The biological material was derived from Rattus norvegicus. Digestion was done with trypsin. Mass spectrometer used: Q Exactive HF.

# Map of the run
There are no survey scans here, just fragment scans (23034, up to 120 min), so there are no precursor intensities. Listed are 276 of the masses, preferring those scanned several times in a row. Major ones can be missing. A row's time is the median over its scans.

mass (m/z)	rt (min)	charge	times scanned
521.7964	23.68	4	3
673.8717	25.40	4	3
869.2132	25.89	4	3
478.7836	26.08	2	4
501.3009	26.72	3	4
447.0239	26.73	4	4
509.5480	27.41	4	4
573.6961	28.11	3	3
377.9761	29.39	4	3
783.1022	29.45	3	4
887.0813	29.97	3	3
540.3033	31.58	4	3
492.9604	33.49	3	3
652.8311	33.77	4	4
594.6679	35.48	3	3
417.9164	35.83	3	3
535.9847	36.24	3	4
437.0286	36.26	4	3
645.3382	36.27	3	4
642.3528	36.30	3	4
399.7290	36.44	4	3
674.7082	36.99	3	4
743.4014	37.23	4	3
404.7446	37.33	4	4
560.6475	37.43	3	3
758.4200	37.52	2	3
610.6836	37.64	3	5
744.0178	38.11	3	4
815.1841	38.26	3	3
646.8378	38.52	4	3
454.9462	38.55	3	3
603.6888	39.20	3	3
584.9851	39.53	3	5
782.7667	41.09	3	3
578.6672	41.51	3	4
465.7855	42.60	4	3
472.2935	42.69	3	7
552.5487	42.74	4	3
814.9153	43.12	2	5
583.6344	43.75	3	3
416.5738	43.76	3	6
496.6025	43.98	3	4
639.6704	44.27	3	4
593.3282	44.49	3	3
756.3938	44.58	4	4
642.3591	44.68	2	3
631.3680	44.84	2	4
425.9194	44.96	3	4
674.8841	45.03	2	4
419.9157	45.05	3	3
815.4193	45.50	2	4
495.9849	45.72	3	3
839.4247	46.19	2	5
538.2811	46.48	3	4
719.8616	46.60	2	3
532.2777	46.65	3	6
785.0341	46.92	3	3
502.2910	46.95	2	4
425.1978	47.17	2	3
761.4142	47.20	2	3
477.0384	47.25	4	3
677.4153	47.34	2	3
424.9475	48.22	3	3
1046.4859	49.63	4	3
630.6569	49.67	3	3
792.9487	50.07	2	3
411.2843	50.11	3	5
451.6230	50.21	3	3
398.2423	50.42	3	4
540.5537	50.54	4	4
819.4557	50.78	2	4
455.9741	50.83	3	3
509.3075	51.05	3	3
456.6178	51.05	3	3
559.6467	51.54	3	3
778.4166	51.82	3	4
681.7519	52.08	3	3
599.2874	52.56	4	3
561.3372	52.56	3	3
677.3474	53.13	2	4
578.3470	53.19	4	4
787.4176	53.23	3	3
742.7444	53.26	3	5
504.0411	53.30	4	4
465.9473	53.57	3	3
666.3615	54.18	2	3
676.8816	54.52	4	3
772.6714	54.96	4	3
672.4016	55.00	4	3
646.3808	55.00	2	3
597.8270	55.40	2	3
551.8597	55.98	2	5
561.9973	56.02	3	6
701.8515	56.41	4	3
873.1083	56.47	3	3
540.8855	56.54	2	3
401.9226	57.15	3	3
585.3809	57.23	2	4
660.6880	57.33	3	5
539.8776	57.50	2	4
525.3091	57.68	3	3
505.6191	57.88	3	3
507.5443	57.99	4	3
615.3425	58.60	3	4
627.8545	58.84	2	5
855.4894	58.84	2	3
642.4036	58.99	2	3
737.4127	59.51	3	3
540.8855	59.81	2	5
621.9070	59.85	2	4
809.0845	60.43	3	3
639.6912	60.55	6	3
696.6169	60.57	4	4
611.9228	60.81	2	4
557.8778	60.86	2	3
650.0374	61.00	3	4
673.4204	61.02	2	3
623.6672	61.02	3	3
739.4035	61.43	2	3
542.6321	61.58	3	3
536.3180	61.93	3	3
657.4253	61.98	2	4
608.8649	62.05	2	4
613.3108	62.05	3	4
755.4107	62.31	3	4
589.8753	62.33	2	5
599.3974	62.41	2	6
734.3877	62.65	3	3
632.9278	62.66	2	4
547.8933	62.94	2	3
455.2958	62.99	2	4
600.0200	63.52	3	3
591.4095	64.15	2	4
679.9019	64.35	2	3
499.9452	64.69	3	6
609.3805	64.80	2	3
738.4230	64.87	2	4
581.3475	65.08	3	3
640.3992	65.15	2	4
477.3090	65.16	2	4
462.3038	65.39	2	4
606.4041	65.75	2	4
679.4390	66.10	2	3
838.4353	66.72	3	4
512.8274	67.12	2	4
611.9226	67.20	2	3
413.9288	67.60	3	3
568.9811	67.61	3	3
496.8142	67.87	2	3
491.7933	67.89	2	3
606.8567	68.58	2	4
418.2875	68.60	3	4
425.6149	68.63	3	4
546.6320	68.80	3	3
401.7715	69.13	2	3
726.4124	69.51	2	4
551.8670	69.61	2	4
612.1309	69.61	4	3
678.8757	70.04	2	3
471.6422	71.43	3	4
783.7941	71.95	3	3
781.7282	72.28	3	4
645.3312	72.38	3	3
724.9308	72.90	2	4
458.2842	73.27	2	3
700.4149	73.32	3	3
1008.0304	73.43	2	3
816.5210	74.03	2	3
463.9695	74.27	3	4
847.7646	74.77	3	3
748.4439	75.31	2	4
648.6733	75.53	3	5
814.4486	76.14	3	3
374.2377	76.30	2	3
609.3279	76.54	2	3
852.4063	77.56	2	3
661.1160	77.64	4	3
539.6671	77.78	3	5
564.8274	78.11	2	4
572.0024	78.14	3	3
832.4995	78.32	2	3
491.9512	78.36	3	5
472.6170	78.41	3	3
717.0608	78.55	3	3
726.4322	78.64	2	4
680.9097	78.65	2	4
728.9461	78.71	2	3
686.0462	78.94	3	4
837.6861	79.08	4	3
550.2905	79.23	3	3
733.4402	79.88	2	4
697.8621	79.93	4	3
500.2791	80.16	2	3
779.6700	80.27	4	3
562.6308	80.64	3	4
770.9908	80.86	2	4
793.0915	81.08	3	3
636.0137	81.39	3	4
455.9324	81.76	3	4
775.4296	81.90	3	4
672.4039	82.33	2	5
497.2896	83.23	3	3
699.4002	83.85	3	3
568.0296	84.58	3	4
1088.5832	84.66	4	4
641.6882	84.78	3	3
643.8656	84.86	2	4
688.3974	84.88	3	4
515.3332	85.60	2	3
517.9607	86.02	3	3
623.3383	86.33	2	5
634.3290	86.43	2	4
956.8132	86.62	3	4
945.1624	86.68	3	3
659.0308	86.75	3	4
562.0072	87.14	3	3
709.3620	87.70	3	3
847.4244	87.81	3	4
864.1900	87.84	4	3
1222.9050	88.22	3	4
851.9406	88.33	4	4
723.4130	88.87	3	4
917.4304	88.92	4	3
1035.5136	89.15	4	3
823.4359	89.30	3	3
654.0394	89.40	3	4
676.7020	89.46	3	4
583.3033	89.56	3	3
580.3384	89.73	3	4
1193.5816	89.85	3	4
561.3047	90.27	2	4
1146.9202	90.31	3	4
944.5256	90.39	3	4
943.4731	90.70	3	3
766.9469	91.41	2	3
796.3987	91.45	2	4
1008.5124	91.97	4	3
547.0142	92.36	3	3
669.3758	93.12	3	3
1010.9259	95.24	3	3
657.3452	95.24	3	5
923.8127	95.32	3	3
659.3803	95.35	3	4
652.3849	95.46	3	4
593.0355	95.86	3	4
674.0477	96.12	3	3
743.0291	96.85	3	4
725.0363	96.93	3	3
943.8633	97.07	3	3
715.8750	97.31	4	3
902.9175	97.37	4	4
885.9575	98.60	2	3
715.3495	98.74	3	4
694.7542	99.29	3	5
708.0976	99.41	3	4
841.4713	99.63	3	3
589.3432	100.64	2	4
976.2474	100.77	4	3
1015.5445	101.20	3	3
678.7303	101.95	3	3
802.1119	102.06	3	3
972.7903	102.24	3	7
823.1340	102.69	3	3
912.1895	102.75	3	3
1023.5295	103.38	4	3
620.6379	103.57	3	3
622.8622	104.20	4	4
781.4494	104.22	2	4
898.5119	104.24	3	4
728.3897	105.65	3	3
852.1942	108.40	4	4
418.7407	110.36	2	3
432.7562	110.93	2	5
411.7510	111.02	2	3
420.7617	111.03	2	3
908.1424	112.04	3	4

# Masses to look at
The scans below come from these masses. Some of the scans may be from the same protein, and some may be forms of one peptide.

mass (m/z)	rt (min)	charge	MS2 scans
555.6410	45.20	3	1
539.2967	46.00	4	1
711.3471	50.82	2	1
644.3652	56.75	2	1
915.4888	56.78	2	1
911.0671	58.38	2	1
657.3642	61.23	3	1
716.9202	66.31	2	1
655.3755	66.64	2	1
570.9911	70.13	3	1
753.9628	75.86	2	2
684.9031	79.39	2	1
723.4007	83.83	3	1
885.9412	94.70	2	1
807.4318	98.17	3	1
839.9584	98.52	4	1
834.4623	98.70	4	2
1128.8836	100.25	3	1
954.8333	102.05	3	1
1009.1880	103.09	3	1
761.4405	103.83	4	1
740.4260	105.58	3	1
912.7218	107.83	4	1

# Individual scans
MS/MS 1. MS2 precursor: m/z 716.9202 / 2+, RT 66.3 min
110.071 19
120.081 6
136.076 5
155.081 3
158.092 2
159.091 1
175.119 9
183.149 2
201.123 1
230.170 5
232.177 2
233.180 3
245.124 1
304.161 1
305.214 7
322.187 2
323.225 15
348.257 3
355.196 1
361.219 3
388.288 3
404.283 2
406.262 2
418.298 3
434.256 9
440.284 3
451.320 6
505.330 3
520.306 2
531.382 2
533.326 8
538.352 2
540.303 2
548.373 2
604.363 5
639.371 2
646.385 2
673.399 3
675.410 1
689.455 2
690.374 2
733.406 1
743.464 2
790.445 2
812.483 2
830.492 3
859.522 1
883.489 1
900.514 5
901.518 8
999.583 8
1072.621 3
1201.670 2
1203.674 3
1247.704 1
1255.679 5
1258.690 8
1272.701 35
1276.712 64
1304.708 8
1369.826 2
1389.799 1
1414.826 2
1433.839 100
Fragment matches: {"158.092": "y(1)-17", "175.119": "y(1)", "245.124": "y(2)-17", "305.214": "whole tag", "361.219": "y(3)", "406.262": "a(1)", "434.256": "b(1)", "505.330": "a(2)", "533.326": "b(2)", "690.374": "y(6)", "743.464": "b(4)", "812.483": "b(5)-18", "830.492": "b(5)", "883.489": "y(8)-17", "900.514": "y(8)", "999.583": "y(9)", "1072.621": "b(7)"}
Call: [TMTpro]-EVPISLEVSR - confident, 99%

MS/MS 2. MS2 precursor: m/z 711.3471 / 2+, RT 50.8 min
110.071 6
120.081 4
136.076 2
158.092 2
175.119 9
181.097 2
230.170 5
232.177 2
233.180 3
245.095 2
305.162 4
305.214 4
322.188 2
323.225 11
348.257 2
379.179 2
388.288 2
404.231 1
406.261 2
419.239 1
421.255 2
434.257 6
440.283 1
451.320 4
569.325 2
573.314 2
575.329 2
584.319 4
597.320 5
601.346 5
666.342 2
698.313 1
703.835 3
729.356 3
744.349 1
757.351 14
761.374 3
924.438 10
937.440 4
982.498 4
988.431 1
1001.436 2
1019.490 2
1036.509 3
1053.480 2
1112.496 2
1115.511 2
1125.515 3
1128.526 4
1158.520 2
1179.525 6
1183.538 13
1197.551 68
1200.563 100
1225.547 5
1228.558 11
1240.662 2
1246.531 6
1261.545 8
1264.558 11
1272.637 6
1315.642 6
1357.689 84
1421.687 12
Fragment matches: {"120.081": "imm(F)", "136.076": "imm(Y)", "158.092": "y(1)-17", "175.119": "y(1)", "305.162": "y(2)-17", "305.214": "whole tag", "322.188": "y(2)", "404.231": "y(3)-17", "406.261": "a(1)", "421.255": "y(3)", "434.257": "b(1)", "569.325": "a(2)", "597.320": "b(2)", "601.346": "y(5)-64", "729.356": "a(3)", "757.351": "b(3)", "761.374": "y(6)-64", "924.438": "y(7)-64", "937.440": "b(5)-64", "988.431": "y(7)", "1001.436": "b(5)", "1036.509": "b(6)-64", "1421.687": "prec"}
Call: [TMTpro]-EYC[Carbamidomethyl]PM[Oxidation]VFR - fairly confident, 90%

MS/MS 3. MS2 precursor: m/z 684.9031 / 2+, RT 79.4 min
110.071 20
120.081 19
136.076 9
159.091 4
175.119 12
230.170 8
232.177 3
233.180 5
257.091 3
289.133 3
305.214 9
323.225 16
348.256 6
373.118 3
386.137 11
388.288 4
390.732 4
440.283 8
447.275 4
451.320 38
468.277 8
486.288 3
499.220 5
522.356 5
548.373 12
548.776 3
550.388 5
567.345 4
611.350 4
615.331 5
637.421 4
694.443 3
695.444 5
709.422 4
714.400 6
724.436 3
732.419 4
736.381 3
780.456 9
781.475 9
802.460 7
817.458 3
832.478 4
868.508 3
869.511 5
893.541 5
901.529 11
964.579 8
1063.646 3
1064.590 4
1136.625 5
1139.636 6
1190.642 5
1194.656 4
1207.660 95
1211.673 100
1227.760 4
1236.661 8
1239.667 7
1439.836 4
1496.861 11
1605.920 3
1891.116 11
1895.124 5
Fragment matches: {"136.076": "imm(Y)", "175.119": "y(1)", "289.133": "y(2)-17", "305.214": "whole tag", "440.283": "a(1)", "468.277": "b(1)", "567.345": "b(2)", "709.422": "b(4)", "714.400": "y(7)-17", "780.456": "b(5)", "802.460": "y(8)", "893.541": "b(6)", "901.529": "y(9)", "964.579": "b(7)", "1063.646": "b(8)"}
Call: [TMTpro]-YVAAALAVMR - confident, 99%

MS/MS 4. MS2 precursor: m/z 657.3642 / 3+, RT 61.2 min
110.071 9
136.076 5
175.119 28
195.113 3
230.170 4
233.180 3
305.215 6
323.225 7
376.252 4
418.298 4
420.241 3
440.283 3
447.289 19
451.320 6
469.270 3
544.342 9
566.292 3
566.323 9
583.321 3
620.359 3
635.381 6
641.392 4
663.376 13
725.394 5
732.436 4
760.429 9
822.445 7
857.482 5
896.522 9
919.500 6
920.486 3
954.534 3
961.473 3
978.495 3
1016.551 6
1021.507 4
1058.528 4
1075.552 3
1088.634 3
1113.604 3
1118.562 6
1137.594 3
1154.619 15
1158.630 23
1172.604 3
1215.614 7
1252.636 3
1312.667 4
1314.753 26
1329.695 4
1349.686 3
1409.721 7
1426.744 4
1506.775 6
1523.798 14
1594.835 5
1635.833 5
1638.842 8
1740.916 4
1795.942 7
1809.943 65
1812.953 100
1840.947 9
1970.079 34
Fragment matches: none
Call: no confident match

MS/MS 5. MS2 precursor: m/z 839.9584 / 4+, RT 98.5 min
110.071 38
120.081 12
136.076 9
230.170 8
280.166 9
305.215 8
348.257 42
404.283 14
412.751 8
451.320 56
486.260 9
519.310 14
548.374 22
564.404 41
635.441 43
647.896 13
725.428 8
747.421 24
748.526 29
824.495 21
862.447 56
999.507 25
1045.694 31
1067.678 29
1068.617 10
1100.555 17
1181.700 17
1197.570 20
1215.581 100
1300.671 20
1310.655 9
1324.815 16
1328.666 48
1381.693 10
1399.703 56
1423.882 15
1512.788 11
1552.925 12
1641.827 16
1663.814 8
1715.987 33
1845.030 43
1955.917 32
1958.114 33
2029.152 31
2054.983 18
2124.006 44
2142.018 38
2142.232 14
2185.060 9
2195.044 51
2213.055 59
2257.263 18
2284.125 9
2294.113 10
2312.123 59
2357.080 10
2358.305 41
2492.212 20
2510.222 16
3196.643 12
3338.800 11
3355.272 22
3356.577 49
Fragment matches: {"110.071": "imm(H)", "136.076": "imm(Y)", "305.215": "whole tag", "404.283": "b(1)", "451.320": "y(1)", "519.310": "b(2)", "564.404": "y(2)", "635.441": "y(3)", "747.421": "b(4)", "748.526": "y(4)", "862.447": "b(5)", "999.507": "b(6)", "1045.694": "y(7)", "1100.555": "b(7)", "1197.570": "b(8)-18", "1215.581": "b(8)", "1300.671": "a(9)", "1310.655": "b(9)-18", "1328.666": "b(9)", "1381.693": "b(10)-18", "1399.703": "b(10)", "1512.788": "b(11)", "1552.925": "y(12)", "1641.827": "b(12)", "1715.987": "y(13)", "1845.030": "y(14)", "1955.917": "b(14)", "1958.114": "y(15)", "2029.152": "y(16)", "2054.983": "b(15)", "2124.006": "b(16)-18", "2142.018": "b(16)", "2142.232": "y(17)", "2185.060": "a(17)", "2195.044": "b(17)-18", "2213.055": "b(17)", "2257.263": "y(18)", "2284.125": "a(18)", "2294.113": "b(18)-18", "2312.123": "b(18)", "2358.305": "y(19)", "2492.212": "b(20)-18", "2510.222": "b(20)"}
Call: [TMTpro]-VDIDDHTDLAIEYEVSAVPTVLAIK[TMTpro] and a sodium ion in place of a proton (+21.982 Da), position not fixed by the fragments - fairly confident, 90%

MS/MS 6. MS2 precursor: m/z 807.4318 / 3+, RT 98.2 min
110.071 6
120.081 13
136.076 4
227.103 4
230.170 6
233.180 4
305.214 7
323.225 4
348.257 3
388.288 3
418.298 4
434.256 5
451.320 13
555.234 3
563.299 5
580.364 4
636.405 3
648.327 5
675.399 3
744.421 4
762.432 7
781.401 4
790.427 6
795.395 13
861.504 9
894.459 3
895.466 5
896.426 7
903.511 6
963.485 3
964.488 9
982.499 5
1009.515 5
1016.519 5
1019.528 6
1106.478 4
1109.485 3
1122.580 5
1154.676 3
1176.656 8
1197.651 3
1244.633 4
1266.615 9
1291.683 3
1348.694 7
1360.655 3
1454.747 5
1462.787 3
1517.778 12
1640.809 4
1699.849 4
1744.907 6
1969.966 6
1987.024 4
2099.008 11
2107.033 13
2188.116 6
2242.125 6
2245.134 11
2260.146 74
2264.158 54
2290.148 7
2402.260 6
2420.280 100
Fragment matches: {"120.081": "imm(F)", "305.214": "whole tag", "434.256": "b(1)", "451.320": "y(1)", "563.299": "b(2)", "580.364": "y(2)", "762.432": "a(5)", "790.427": "b(5)", "903.511": "b(6)", "1154.676": "y(7)", "1266.615": "b(9)", "1291.683": "y(8)", "1517.778": "y(10)", "1640.809": "b(12)", "1744.907": "y(13)", "1969.966": "b(15)", "1987.024": "y(15)", "2420.280": "prec"}
Call: [TMTpro]-EELGGLPEDFLNSLEK[TMTpro] with a sodium ion in place of a proton (+21.982 Da) (unlocalised) - fairly confident, 90%

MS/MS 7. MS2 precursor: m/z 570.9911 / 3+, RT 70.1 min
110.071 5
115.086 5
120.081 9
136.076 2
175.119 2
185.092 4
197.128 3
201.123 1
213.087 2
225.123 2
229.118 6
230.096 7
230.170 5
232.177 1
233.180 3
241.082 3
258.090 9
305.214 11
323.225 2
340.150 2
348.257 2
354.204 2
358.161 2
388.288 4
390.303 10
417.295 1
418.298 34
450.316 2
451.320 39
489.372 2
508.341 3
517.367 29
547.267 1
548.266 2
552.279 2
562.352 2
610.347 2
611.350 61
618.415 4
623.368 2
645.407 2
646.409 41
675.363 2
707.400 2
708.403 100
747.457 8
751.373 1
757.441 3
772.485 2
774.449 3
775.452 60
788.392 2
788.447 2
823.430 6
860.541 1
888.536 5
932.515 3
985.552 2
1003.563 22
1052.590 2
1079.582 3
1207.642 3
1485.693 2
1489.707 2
Fragment matches: {"185.092": "DP-28 internal", "201.123": "VE-28 internal", "213.087": "DP internal", "229.118": "VE internal", "230.096": "PC[Carbamidomethyl]-28 internal", "258.090": "PC[Carbamidomethyl] internal", "305.214": "whole tag", "340.150": "VEE-18 internal", "358.161": "VEE internal", "390.303": "a(1)", "418.298": "b(1)", "451.320": "y(1)", "489.372": "a(2)", "517.367": "b(2)", "611.350": "y(2)", "618.415": "a(3)", "646.409": "b(3)", "708.403": "y(3)", "747.457": "a(4)", "757.441": "b(4)-18", "775.452": "b(4)", "823.430": "y(4)", "860.541": "a(5)", "888.536": "b(5)", "985.552": "b(6)-18", "1003.563": "b(6)"}
Call: [TMTpro]-IVEELDPC[Carbamidomethyl]K[TMTpro] - confident, 99%

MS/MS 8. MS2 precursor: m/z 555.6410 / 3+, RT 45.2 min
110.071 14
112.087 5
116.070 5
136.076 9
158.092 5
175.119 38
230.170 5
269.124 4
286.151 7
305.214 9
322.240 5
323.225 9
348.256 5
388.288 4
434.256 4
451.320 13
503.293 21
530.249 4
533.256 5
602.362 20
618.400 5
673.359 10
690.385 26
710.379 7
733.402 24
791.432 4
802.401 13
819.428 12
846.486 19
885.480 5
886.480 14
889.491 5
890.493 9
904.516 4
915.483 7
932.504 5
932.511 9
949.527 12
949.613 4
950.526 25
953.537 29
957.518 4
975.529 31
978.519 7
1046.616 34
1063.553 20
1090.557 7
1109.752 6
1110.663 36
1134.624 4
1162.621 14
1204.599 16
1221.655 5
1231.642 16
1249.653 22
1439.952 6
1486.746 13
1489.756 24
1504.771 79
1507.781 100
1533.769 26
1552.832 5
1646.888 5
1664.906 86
Fragment matches: {"112.087": "imm(R-17)", "158.092": "y(1)-17", "175.119": "y(1)", "286.151": "y(2)-17", "305.214": "whole tag", "503.293": "y(4)", "602.362": "y(5)", "673.359": "b(3)-17", "690.385": "b(3)", "733.402": "y(6)", "791.432": "a(4)", "802.401": "b(4)-17", "819.428": "b(4)", "846.486": "y(7)", "904.516": "a(5)", "915.483": "b(5)-17", "932.511": "b(5)", "957.518": "y(8)-18", "975.529": "y(8)", "1063.553": "b(6)", "1090.557": "y(9)", "1134.624": "a(7)", "1162.621": "b(7)", "1204.599": "y(10)", "1221.655": "a(8)", "1231.642": "b(8)-18", "1249.653": "b(8)", "1664.906": "prec"}
Call: [TMTpro]-RNDELMVSLQR - confident, 99%

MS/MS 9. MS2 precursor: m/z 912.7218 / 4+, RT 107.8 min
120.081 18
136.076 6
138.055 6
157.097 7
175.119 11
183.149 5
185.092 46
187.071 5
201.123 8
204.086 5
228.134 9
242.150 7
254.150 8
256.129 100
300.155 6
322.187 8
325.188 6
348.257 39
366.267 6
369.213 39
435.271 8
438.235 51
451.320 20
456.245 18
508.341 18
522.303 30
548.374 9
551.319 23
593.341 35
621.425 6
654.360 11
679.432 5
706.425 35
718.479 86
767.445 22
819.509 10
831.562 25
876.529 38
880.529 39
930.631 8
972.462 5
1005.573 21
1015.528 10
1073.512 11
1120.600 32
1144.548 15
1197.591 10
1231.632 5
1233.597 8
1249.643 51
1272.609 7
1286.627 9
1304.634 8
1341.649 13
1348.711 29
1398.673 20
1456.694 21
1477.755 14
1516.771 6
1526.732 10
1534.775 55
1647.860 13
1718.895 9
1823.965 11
Fragment matches: {"120.081": "imm(F)", "157.097": "a(2)", "175.119": "y(1)", "185.092": "b(2)", "187.071": "GE internal", "201.123": "LS internal", "228.134": "a(3)", "242.150": "LQ internal", "256.129": "b(3)", "300.155": "LGE internal", "322.187": "y(2)", "369.213": "b(4)", "435.271": "y(3)", "438.235": "b(5)-18", "456.245": "b(5)", "522.303": "y(4)", "551.319": "b(6)-18", "593.341": "y(5)", "706.425": "y(6)", "819.509": "y(7)", "876.529": "y(8)", "1005.573": "y(9)", "1120.600": "y(10)", "1231.632": "y(11)-18", "1249.643": "y(11)", "1348.711": "y(12)", "1477.755": "y(13)", "1516.771": "y(14)-18", "1534.775": "y(14)", "1647.860": "y(15)", "1718.895": "y(16)"}
Call: [Acetyl]-AAALSLQPSTTASATTTATAAALGEVEDEGLLASLFR - confident, 99%

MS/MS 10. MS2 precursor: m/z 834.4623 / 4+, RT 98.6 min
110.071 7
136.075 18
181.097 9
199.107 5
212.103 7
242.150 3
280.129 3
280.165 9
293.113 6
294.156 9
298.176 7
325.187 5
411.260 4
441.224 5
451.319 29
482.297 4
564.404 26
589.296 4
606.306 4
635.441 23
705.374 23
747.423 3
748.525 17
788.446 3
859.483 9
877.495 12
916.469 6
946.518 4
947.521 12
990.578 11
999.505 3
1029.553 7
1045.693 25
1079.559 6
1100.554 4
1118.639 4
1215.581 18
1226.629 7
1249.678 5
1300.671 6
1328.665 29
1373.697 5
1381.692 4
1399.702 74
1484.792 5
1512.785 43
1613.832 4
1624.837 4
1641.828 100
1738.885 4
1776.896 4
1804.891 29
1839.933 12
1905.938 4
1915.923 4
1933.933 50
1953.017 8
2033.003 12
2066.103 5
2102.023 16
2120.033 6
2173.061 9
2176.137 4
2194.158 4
Against scan 5, the neutral mass is about 21.98 Da lighter. The peaks in common include scan 5's b(10), b(11), b(12), y(1), y(2), y(3), y(4) and y(7). Shifted by that mass: that scan's b(14) to 1933.933, b(15) to 2033.003, b(16) to 2120.033.
Fragment matches: {"110.071": "imm(H)", "136.075": "imm(Y)", "181.097": "PT-18 internal", "199.107": "PT internal", "280.165": "VPT-18 internal", "293.113": "EY internal", "298.176": "VPT internal", "411.260": "PTVL internal", "451.319": "y(1)", "482.297": "PTVLA internal", "564.404": "y(2)", "635.441": "y(3)", "747.423": "b(4)", "748.525": "y(4)", "999.505": "b(6)", "1045.693": "y(7)", "1100.554": "b(7)", "1215.581": "b(8)", "1300.671": "a(9)", "1328.665": "b(9)", "1381.692": "b(10)-18", "1399.702": "b(10)", "1484.792": "a(11)", "1512.785": "b(11)", "1613.832": "a(12)", "1641.828": "b(12)", "1776.896": "a(13)", "1804.891": "b(13)", "1905.938": "a(14)", "1915.923": "b(14)-18", "1933.933": "b(14)", "2033.003": "b(15)", "2102.023": "b(16)-18", "2120.033": "b(16)", "2173.061": "b(17)-18"}
Call: [TMTpro]-VDIDDHTDLAIEYEVSAVPTVLAIK[TMTpro] - confident, 99%

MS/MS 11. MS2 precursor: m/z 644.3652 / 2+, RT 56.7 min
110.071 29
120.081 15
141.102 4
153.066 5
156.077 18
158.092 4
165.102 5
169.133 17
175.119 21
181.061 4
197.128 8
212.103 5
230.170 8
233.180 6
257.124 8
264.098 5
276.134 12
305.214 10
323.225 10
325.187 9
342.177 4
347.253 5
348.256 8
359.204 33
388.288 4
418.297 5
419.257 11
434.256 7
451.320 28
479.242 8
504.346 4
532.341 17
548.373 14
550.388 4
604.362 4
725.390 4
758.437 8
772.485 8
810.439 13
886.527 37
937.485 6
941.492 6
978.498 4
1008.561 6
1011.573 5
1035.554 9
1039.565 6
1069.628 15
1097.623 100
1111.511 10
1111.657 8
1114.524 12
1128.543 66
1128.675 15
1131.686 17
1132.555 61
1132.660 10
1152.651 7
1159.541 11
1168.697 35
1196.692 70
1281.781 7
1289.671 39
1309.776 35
Fragment matches: none
Call: no confident match

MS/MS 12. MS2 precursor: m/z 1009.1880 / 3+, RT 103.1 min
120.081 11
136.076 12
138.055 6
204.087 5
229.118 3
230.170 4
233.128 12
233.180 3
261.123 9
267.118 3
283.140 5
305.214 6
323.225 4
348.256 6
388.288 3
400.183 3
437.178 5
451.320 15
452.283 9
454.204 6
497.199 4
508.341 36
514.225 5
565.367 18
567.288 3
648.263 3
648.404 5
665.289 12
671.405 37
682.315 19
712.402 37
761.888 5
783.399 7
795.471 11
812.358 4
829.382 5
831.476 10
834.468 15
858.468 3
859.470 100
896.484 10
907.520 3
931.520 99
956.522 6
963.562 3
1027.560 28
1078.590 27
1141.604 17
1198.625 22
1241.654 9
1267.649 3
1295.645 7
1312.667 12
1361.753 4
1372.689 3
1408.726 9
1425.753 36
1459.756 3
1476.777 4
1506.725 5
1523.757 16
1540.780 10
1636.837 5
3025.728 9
Fragment matches: {"120.081": "imm(F)", "136.076": "imm(Y)", "229.118": "ID internal", "233.128": "PY-28 internal", "261.123": "PY internal", "283.140": "PAN internal", "305.214": "whole tag", "400.183": "GNID internal", "451.320": "y(1)", "452.283": "b(1)", "454.204": "PANGN internal", "508.341": "y(2)", "565.367": "b(2)", "567.288": "PANGNI internal", "648.404": "b(3)-64", "671.405": "y(3)", "712.402": "b(3)", "795.471": "b(4)-64", "831.476": "a(4)", "834.468": "y(4)", "859.470": "b(4)", "931.520": "y(5)", "956.522": "b(5)", "963.562": "b(6)-64", "1027.560": "b(6)", "1078.590": "y(6)", "1141.604": "b(7)", "1198.625": "b(8)", "1241.654": "y(7)", "1295.645": "b(9)-17", "1312.667": "b(9)", "1361.753": "b(10)-64", "1372.689": "y(8)", "1408.726": "b(10)-17", "1425.753": "b(10)", "1476.777": "b(11)-64", "1523.757": "b(11)-17", "1540.780": "b(11)", "1636.837": "b(12)-17"}
Call: [TMTpro]-FIM[Oxidation]FPANGNIDLMYFPYYGK[TMTpro] - confident, 99%

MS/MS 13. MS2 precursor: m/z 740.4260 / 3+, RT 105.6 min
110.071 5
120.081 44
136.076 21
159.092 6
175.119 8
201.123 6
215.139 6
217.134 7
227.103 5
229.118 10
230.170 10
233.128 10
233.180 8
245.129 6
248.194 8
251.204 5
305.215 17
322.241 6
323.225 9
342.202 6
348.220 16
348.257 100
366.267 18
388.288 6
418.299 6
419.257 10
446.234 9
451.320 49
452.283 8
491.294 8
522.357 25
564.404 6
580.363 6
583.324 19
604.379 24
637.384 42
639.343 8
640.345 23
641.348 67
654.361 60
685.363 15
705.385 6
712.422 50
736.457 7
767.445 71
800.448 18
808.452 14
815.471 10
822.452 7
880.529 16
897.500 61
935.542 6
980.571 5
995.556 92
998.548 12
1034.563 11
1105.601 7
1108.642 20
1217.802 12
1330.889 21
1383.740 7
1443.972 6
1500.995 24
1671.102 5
Fragment matches: {"120.081": "imm(F)", "136.076": "imm(Y)", "201.123": "ID-28 internal", "215.139": "LT internal", "229.118": "ID internal", "305.215": "whole tag", "342.202": "IID internal", "451.320": "y(1)", "452.283": "b(1)", "522.357": "y(2)", "583.324": "b(2)", "637.384": "y(3)", "654.361": "b(3)", "767.445": "b(4)", "800.448": "y(4)", "880.529": "b(5)", "897.500": "y(5)", "995.556": "b(6)", "998.548": "y(6)", "1108.642": "b(7)"}
Call: [TMTpro]-FMAIIDILTPYDAK[TMTpro] - confident, 99%

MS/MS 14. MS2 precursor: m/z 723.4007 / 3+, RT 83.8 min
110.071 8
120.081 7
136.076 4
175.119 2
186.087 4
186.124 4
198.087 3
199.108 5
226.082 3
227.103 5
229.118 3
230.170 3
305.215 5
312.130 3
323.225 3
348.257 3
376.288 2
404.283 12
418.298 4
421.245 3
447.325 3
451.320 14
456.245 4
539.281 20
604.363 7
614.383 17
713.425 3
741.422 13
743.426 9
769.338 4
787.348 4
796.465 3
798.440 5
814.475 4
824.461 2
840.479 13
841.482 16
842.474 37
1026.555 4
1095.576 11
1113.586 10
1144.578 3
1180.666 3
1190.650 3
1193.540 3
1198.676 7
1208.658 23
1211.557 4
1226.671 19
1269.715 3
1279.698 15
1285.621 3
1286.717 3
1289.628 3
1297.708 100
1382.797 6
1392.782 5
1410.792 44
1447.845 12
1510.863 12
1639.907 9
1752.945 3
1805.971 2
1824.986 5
Fragment matches: none
Call: unassigned

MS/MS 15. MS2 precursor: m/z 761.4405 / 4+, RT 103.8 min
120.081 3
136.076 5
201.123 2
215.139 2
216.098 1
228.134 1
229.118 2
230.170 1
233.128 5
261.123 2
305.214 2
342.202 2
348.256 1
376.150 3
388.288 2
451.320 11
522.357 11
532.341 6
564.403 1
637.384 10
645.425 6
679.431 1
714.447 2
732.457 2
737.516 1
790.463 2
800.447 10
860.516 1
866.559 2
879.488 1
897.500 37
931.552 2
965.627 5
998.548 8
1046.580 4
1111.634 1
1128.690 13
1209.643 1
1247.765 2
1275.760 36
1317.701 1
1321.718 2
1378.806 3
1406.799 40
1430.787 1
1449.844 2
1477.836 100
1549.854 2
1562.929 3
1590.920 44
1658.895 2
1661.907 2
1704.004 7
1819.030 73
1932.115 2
Relative to scan 13, this peptide measures about 823.48 Da heavier. Recurring here: that scan's y(1), y(2), y(3), y(4), y(5) and y(6). Shifted by that mass: that scan's b(1) to 1275.760 (b(5) here), b(2) to 1406.799 (b(6) here), b(3) to 1477.836 (b(7) here), b(4) to 1590.920 (b(8) here), b(5) to 1704.004 (b(9) here).
Fragment matches: {"120.081": "imm(F)", "136.076": "imm(Y)", "201.123": "EV-28 internal", "215.139": "LT internal", "229.118": "EV internal", "233.128": "PY-28 internal", "261.123": "PY internal", "305.214": "whole tag", "342.202": "IID internal", "376.150": "PYD internal", "451.320": "y(1)", "522.357": "y(2)", "637.384": "y(3)", "737.516": "b(1)", "800.447": "y(4)", "866.559": "b(2)", "879.488": "y(5)-18", "897.500": "y(5)", "965.627": "b(3)", "998.548": "y(6)", "1111.634": "y(7)", "1128.690": "b(4)", "1247.765": "a(5)", "1275.760": "b(5)", "1378.806": "a(6)", "1406.799": "b(6)", "1449.844": "a(7)", "1477.836": "b(7)", "1562.929": "a(8)", "1590.920": "b(8)", "1704.004": "b(9)", "1819.030": "b(10)", "1932.115": "b(11)"}
Call: [TMTpro]-K[TMTpro]EVYFMAIIDILTPYDAK[TMTpro] - confident, 99%

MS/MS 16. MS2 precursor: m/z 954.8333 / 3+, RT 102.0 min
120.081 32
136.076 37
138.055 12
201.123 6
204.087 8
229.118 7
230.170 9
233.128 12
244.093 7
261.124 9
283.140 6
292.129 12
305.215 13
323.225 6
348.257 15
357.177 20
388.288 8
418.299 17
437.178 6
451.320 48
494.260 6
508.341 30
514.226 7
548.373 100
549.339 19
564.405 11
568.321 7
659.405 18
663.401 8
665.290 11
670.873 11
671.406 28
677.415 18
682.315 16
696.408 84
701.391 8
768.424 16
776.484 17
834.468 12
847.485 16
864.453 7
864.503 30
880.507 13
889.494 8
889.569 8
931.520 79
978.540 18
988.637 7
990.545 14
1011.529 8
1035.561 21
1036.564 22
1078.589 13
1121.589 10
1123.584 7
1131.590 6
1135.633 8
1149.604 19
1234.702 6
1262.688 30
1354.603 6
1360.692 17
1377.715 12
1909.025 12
Compared with scan 12, this peptide measures about 163.06 Da lighter. Shared peaks include scan 12's y(1), y(2), y(3), y(4), y(5) and y(6). Moved by the same mass: scan 12's b(3) to 549.339 (b(2) here), b(4) to 696.408 (b(3) here), b(6) to 864.503 (b(5) here), b(7) to 978.540 (b(6) here), b(8) to 1035.561 (b(7) here).
Fragment matches: {"120.081": "imm(F)", "136.076": "imm(Y)", "201.123": "ID-28 internal", "229.118": "ID internal", "233.128": "PY-28 internal", "261.124": "PY internal", "283.140": "PAN internal", "305.215": "whole tag", "418.299": "b(1)", "451.320": "y(1)", "508.341": "y(2)", "549.339": "b(2)", "671.406": "y(3)", "696.408": "b(3)", "834.468": "y(4)", "864.503": "b(5)", "931.520": "y(5)", "978.540": "b(6)", "1035.561": "b(7)", "1036.564": "b(7) isotope", "1078.589": "y(6)", "1131.590": "b(8)-18", "1149.604": "b(8)", "1234.702": "a(9)", "1262.688": "b(9)", "1360.692": "b(10)-17", "1377.715": "b(10)"}
Call: [TMTpro]-IMFPANGNIDLMYFPYYGK[TMTpro] - confident, 99%

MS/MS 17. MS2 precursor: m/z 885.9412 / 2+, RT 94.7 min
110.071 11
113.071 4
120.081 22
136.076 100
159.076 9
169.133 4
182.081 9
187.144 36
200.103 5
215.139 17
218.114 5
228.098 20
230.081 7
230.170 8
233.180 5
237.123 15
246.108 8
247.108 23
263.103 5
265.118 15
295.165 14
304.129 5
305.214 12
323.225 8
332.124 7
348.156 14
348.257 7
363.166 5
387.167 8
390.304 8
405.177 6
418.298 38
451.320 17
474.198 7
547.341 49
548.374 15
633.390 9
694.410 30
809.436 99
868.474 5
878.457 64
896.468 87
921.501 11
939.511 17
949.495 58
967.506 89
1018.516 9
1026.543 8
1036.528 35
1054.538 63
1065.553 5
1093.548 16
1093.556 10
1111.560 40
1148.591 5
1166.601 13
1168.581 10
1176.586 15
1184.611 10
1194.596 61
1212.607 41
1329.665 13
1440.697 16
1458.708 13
Fragment matches: none
Call: no reliable match

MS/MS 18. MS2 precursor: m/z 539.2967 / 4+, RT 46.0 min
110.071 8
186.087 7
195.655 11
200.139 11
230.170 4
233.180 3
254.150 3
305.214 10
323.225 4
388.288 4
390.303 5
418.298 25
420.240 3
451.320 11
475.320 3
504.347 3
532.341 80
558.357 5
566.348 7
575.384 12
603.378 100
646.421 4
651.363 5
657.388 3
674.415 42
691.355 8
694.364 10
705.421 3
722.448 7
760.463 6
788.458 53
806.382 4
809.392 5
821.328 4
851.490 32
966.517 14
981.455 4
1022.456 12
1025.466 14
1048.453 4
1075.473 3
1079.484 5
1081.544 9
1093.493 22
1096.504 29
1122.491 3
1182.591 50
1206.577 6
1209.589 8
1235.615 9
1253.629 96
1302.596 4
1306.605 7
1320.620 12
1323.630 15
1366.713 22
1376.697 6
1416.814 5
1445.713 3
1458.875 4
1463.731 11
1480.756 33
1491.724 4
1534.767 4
Fragment matches: {"186.087": "NA internal", "305.214": "whole tag", "390.303": "a(1)", "418.298": "b(1)", "451.320": "y(1)", "504.347": "a(2)", "532.341": "b(2)", "566.348": "y(2)", "575.384": "a(3)", "603.378": "b(3)", "646.421": "a(4)", "657.388": "b(4)-17", "674.415": "b(4)", "705.421": "y(3)-17", "722.448": "y(3)", "760.463": "a(5)", "788.458": "b(5)", "851.490": "y(4)", "966.517": "y(5)", "1081.544": "y(6)", "1182.591": "y(7)", "1235.615": "y(8)-18", "1253.629": "y(8)", "1366.713": "y(9)", "1463.731": "y(10)-17", "1480.756": "y(10)", "1534.767": "y(11)-17"}
Call: [TMTpro]-INAANIATDDERDK[TMTpro] - confident, 99%

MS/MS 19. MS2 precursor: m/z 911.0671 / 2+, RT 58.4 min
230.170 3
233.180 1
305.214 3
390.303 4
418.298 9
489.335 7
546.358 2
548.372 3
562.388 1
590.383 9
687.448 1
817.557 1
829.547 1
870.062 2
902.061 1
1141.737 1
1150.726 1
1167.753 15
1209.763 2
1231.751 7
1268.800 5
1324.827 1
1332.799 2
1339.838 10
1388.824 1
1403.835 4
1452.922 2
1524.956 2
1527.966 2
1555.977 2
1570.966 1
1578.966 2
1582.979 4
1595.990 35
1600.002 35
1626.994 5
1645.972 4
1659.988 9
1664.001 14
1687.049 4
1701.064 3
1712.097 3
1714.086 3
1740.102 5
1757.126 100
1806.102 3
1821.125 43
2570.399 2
Fragment matches: {"305.214": "whole tag", "390.303": "a(1)", "418.298": "b(1)", "489.335": "b(2)", "548.372": "y(2)", "562.388": "a(3)", "590.383": "b(3)", "817.557": "y(4)", "902.061": "prec-18^2", "1167.753": "y(8)-64", "1209.763": "b(9)-64", "1231.751": "y(8)", "1268.800": "y(9)-64", "1332.799": "y(9)", "1339.838": "y(10)-64", "1403.835": "y(10)", "1821.125": "prec"}
Call: [TMTpro]-LATPGLM[Oxidation]IRPK[TMTpro] - fairly confident, 90%

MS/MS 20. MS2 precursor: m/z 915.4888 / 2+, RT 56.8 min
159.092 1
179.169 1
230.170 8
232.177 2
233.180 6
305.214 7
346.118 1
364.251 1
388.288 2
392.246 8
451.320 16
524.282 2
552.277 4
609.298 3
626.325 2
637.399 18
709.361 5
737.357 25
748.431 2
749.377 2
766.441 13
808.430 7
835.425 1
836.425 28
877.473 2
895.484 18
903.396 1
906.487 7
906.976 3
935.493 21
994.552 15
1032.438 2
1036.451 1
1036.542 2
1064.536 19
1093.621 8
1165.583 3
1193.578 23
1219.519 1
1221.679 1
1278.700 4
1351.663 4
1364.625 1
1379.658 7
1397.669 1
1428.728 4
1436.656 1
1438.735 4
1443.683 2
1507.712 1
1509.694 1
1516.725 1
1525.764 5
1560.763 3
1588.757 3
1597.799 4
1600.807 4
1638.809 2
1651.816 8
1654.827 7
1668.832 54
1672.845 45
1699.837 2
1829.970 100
Fragment matches: {"159.092": "imm(W)", "305.214": "whole tag", "346.118": "C[Carbamidomethyl]GQ internal", "364.251": "a(1)", "392.246": "b(1)", "451.320": "y(1)", "524.282": "a(2)", "552.277": "b(2)", "609.298": "b(3)", "637.399": "y(2)", "709.361": "a(4)", "737.357": "b(4)", "748.431": "y(3)-18", "766.441": "y(3)", "808.430": "a(5)", "836.425": "b(5)", "877.473": "y(4)-18", "895.484": "y(4)", "906.487": "prec-18^2", "906.976": "prec-17^2", "935.493": "b(6)", "994.552": "y(5)", "1036.542": "a(7)", "1064.536": "b(7)", "1093.621": "y(6)", "1165.583": "a(8)", "1193.578": "b(8)", "1221.679": "y(7)", "1278.700": "y(8)", "1351.663": "a(9)", "1379.658": "b(9)", "1438.735": "y(9)", "1829.970": "prec"}
Call: [TMTpro]-SC[Carbamidomethyl]GQVVEEWK[TMTpro] - confident, 99%

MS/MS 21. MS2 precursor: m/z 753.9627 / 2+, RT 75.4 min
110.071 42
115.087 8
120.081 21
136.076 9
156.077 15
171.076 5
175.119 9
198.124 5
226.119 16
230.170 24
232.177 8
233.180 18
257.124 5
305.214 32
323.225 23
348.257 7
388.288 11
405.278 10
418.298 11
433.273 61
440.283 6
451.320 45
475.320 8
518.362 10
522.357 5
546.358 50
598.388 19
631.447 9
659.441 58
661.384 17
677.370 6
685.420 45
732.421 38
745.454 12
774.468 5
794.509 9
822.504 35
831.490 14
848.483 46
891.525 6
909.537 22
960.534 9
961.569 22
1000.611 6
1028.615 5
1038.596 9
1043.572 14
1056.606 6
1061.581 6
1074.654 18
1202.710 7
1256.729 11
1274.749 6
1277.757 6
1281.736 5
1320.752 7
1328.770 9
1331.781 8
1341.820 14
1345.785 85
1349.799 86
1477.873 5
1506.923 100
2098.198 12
Fragment matches: {"120.081": "imm(F)", "136.076": "imm(Y)", "305.214": "whole tag", "405.278": "a(1)", "433.273": "b(1)", "451.320": "y(1)", "518.362": "a(2)", "546.358": "b(2)", "598.388": "y(2)", "631.447": "a(3)", "659.441": "b(3)", "685.420": "y(3)", "745.454": "prec-17^2", "794.509": "a(4)", "822.504": "b(4)", "848.483": "y(4)", "891.525": "b(5)-18", "909.537": "b(5)", "961.569": "y(5)", "1028.615": "a(6)", "1038.596": "b(6)-18", "1056.606": "b(6)", "1074.654": "y(6)", "1506.923": "prec"}
Call: [TMTpro]-QLLYSFK[TMTpro] - confident, 99%

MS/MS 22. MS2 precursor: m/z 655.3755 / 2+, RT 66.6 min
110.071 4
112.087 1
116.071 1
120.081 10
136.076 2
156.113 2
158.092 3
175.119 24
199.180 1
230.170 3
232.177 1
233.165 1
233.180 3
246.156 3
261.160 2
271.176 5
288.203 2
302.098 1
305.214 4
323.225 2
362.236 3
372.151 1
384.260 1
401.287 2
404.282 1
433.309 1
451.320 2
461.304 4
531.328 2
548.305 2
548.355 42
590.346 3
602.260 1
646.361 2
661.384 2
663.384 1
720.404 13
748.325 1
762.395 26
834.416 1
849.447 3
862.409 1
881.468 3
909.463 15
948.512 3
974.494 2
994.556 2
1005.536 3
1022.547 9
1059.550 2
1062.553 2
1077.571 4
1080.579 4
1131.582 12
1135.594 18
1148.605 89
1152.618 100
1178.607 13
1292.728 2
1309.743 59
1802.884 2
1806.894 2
Fragment matches: {"112.087": "imm(R-17)", "120.081": "imm(F)", "158.092": "y(1)-17", "175.119": "y(1)", "271.176": "y(2)-17", "288.203": "y(2)", "302.098": "EGD internal", "305.214": "whole tag", "362.236": "b(1)", "384.260": "y(3)-17", "401.287": "y(3)", "433.309": "a(2)", "461.304": "b(2)", "531.328": "y(4)-17", "548.355": "y(4)", "590.346": "b(3)", "663.384": "y(5)", "720.404": "y(6)", "762.395": "b(5)", "849.447": "y(7)", "881.468": "a(6)", "909.463": "b(6)", "948.512": "y(8)", "994.556": "a(7)", "1022.547": "b(7)", "1309.743": "prec"}
Call: [TMTpro]-GVEGDFLIR - confident, 99%

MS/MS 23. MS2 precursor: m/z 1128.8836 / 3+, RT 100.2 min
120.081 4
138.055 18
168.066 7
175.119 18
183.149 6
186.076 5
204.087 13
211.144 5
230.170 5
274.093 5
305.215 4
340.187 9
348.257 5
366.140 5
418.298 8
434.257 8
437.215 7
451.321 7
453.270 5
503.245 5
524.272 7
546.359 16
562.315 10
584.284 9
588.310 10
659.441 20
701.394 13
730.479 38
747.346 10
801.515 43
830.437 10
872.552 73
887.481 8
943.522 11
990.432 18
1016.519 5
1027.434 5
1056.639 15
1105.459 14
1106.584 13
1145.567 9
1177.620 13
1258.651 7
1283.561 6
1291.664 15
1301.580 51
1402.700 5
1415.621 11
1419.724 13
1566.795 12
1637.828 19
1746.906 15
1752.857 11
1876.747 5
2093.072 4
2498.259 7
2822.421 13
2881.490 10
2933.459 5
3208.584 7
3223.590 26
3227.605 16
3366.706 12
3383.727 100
Fragment matches: {"120.081": "imm(F)", "175.119": "y(1)", "183.149": "PL-28 internal", "211.144": "PL internal", "305.215": "whole tag", "340.187": "PLE internal", "418.298": "b(1)", "437.215": "y(3)", "453.270": "PLEL internal", "524.272": "PSPLE internal", "546.359": "b(3)", "584.284": "y(4)", "659.441": "b(4)", "730.479": "b(5)", "747.346": "y(5)", "801.515": "b(6)", "872.552": "b(7)", "990.432": "y(7)", "1056.639": "b(9)", "1105.459": "y(8)", "1283.561": "y(10)-18", "1301.580": "y(10)", "1415.621": "y(11)", "1876.747": "y(15)"}
Call: [TMTpro]-LGALAAAPSPLELC[Carbamidomethyl]DDANPVDNEYFFDR - confident, 99%

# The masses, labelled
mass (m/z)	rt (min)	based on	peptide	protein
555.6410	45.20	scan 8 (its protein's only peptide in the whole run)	[TMTpro]-RNDELMVSLQR	Jakmip2 (rests on one peptide)
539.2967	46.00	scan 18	[TMTpro]-INAANIATDDERDK[TMTpro]	Atp1b2
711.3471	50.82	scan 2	[TMTpro]-EYC[Carbamidomethyl]PM[Oxidation]VFR	Pip4k2b (or a close relative)
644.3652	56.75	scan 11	not assigned	-
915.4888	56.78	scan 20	[TMTpro]-SC[Carbamidomethyl]GQVVEEWK[TMTpro]	Atp1b2
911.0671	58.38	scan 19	[TMTpro]-LATPGLM[Oxidation]IRPK[TMTpro]	Atp1b2
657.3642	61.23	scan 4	not assigned	-
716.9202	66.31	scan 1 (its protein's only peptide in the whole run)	[TMTpro]-EVPISLEVSR	Synm (rests on one peptide)
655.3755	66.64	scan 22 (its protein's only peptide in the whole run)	[TMTpro]-GVEGDFLIR	Nck2 (rests on one peptide)
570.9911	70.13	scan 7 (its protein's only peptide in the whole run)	[TMTpro]-IVEELDPC[Carbamidomethyl]K[TMTpro]	Sypl (rests on one peptide)
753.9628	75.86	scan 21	[TMTpro]-QLLYSFK[TMTpro]	Fsd1l
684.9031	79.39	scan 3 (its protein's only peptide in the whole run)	[TMTpro]-YVAAALAVMR	Arhgef9 (rests on one peptide)
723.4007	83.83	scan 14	not assigned	-
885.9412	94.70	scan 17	not assigned	-
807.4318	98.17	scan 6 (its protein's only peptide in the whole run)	[TMTpro]-EELGGLPEDFLNSLEK[TMTpro] with a sodium ion in place of a proton (+21.982 Da); the site is not settled	Thop1 (rests on one peptide)
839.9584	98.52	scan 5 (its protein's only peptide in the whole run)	[TMTpro]-VDIDDHTDLAIEYEVSAVPTVLAIK[TMTpro] and a sodium ion in place of a proton (+21.982 Da), position not fixed by the fragments	Txn2 (rests on one peptide)
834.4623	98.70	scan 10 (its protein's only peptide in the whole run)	[TMTpro]-VDIDDHTDLAIEYEVSAVPTVLAIK[TMTpro]	Txn2 (rests on one peptide)
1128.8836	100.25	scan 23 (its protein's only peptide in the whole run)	[TMTpro]-LGALAAAPSPLELC[Carbamidomethyl]DDANPVDNEYFFDR	Kcnv1 (rests on one peptide)
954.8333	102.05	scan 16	[TMTpro]-IMFPANGNIDLMYFPYYGK[TMTpro]	Atp1b2
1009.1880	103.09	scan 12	[TMTpro]-FIM[Oxidation]FPANGNIDLMYFPYYGK[TMTpro]	Atp1b2
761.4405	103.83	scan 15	[TMTpro]-K[TMTpro]EVYFMAIIDILTPYDAK[TMTpro]	Pip4k2b
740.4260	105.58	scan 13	[TMTpro]-FMAIIDILTPYDAK[TMTpro]	Pip4k2b
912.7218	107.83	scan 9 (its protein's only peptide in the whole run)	[Acetyl]-AAALSLQPSTTASATTTATAAALGEVEDEGLLASLFR	Cog8 (rests on one peptide)

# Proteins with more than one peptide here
- Scans 2, 13 and 15: 3 peptides of Phosphatidylinositol 5-phosphate 4-kinase type-2 beta (Pip4k2b, O88377). These scans cover residues 97-104 and 360-377 of its 416 residues. 1 of the peptides could also come from a close relative.
- Scans 12, 16, 18, 19 and 20: 5 peptides of Sodium/potassium-transporting ATPase subunit beta-2 (Atp1b2, P13638). These scans cover residues 9-18, 77-87, 214-233 and 263-276 of its 290 residues.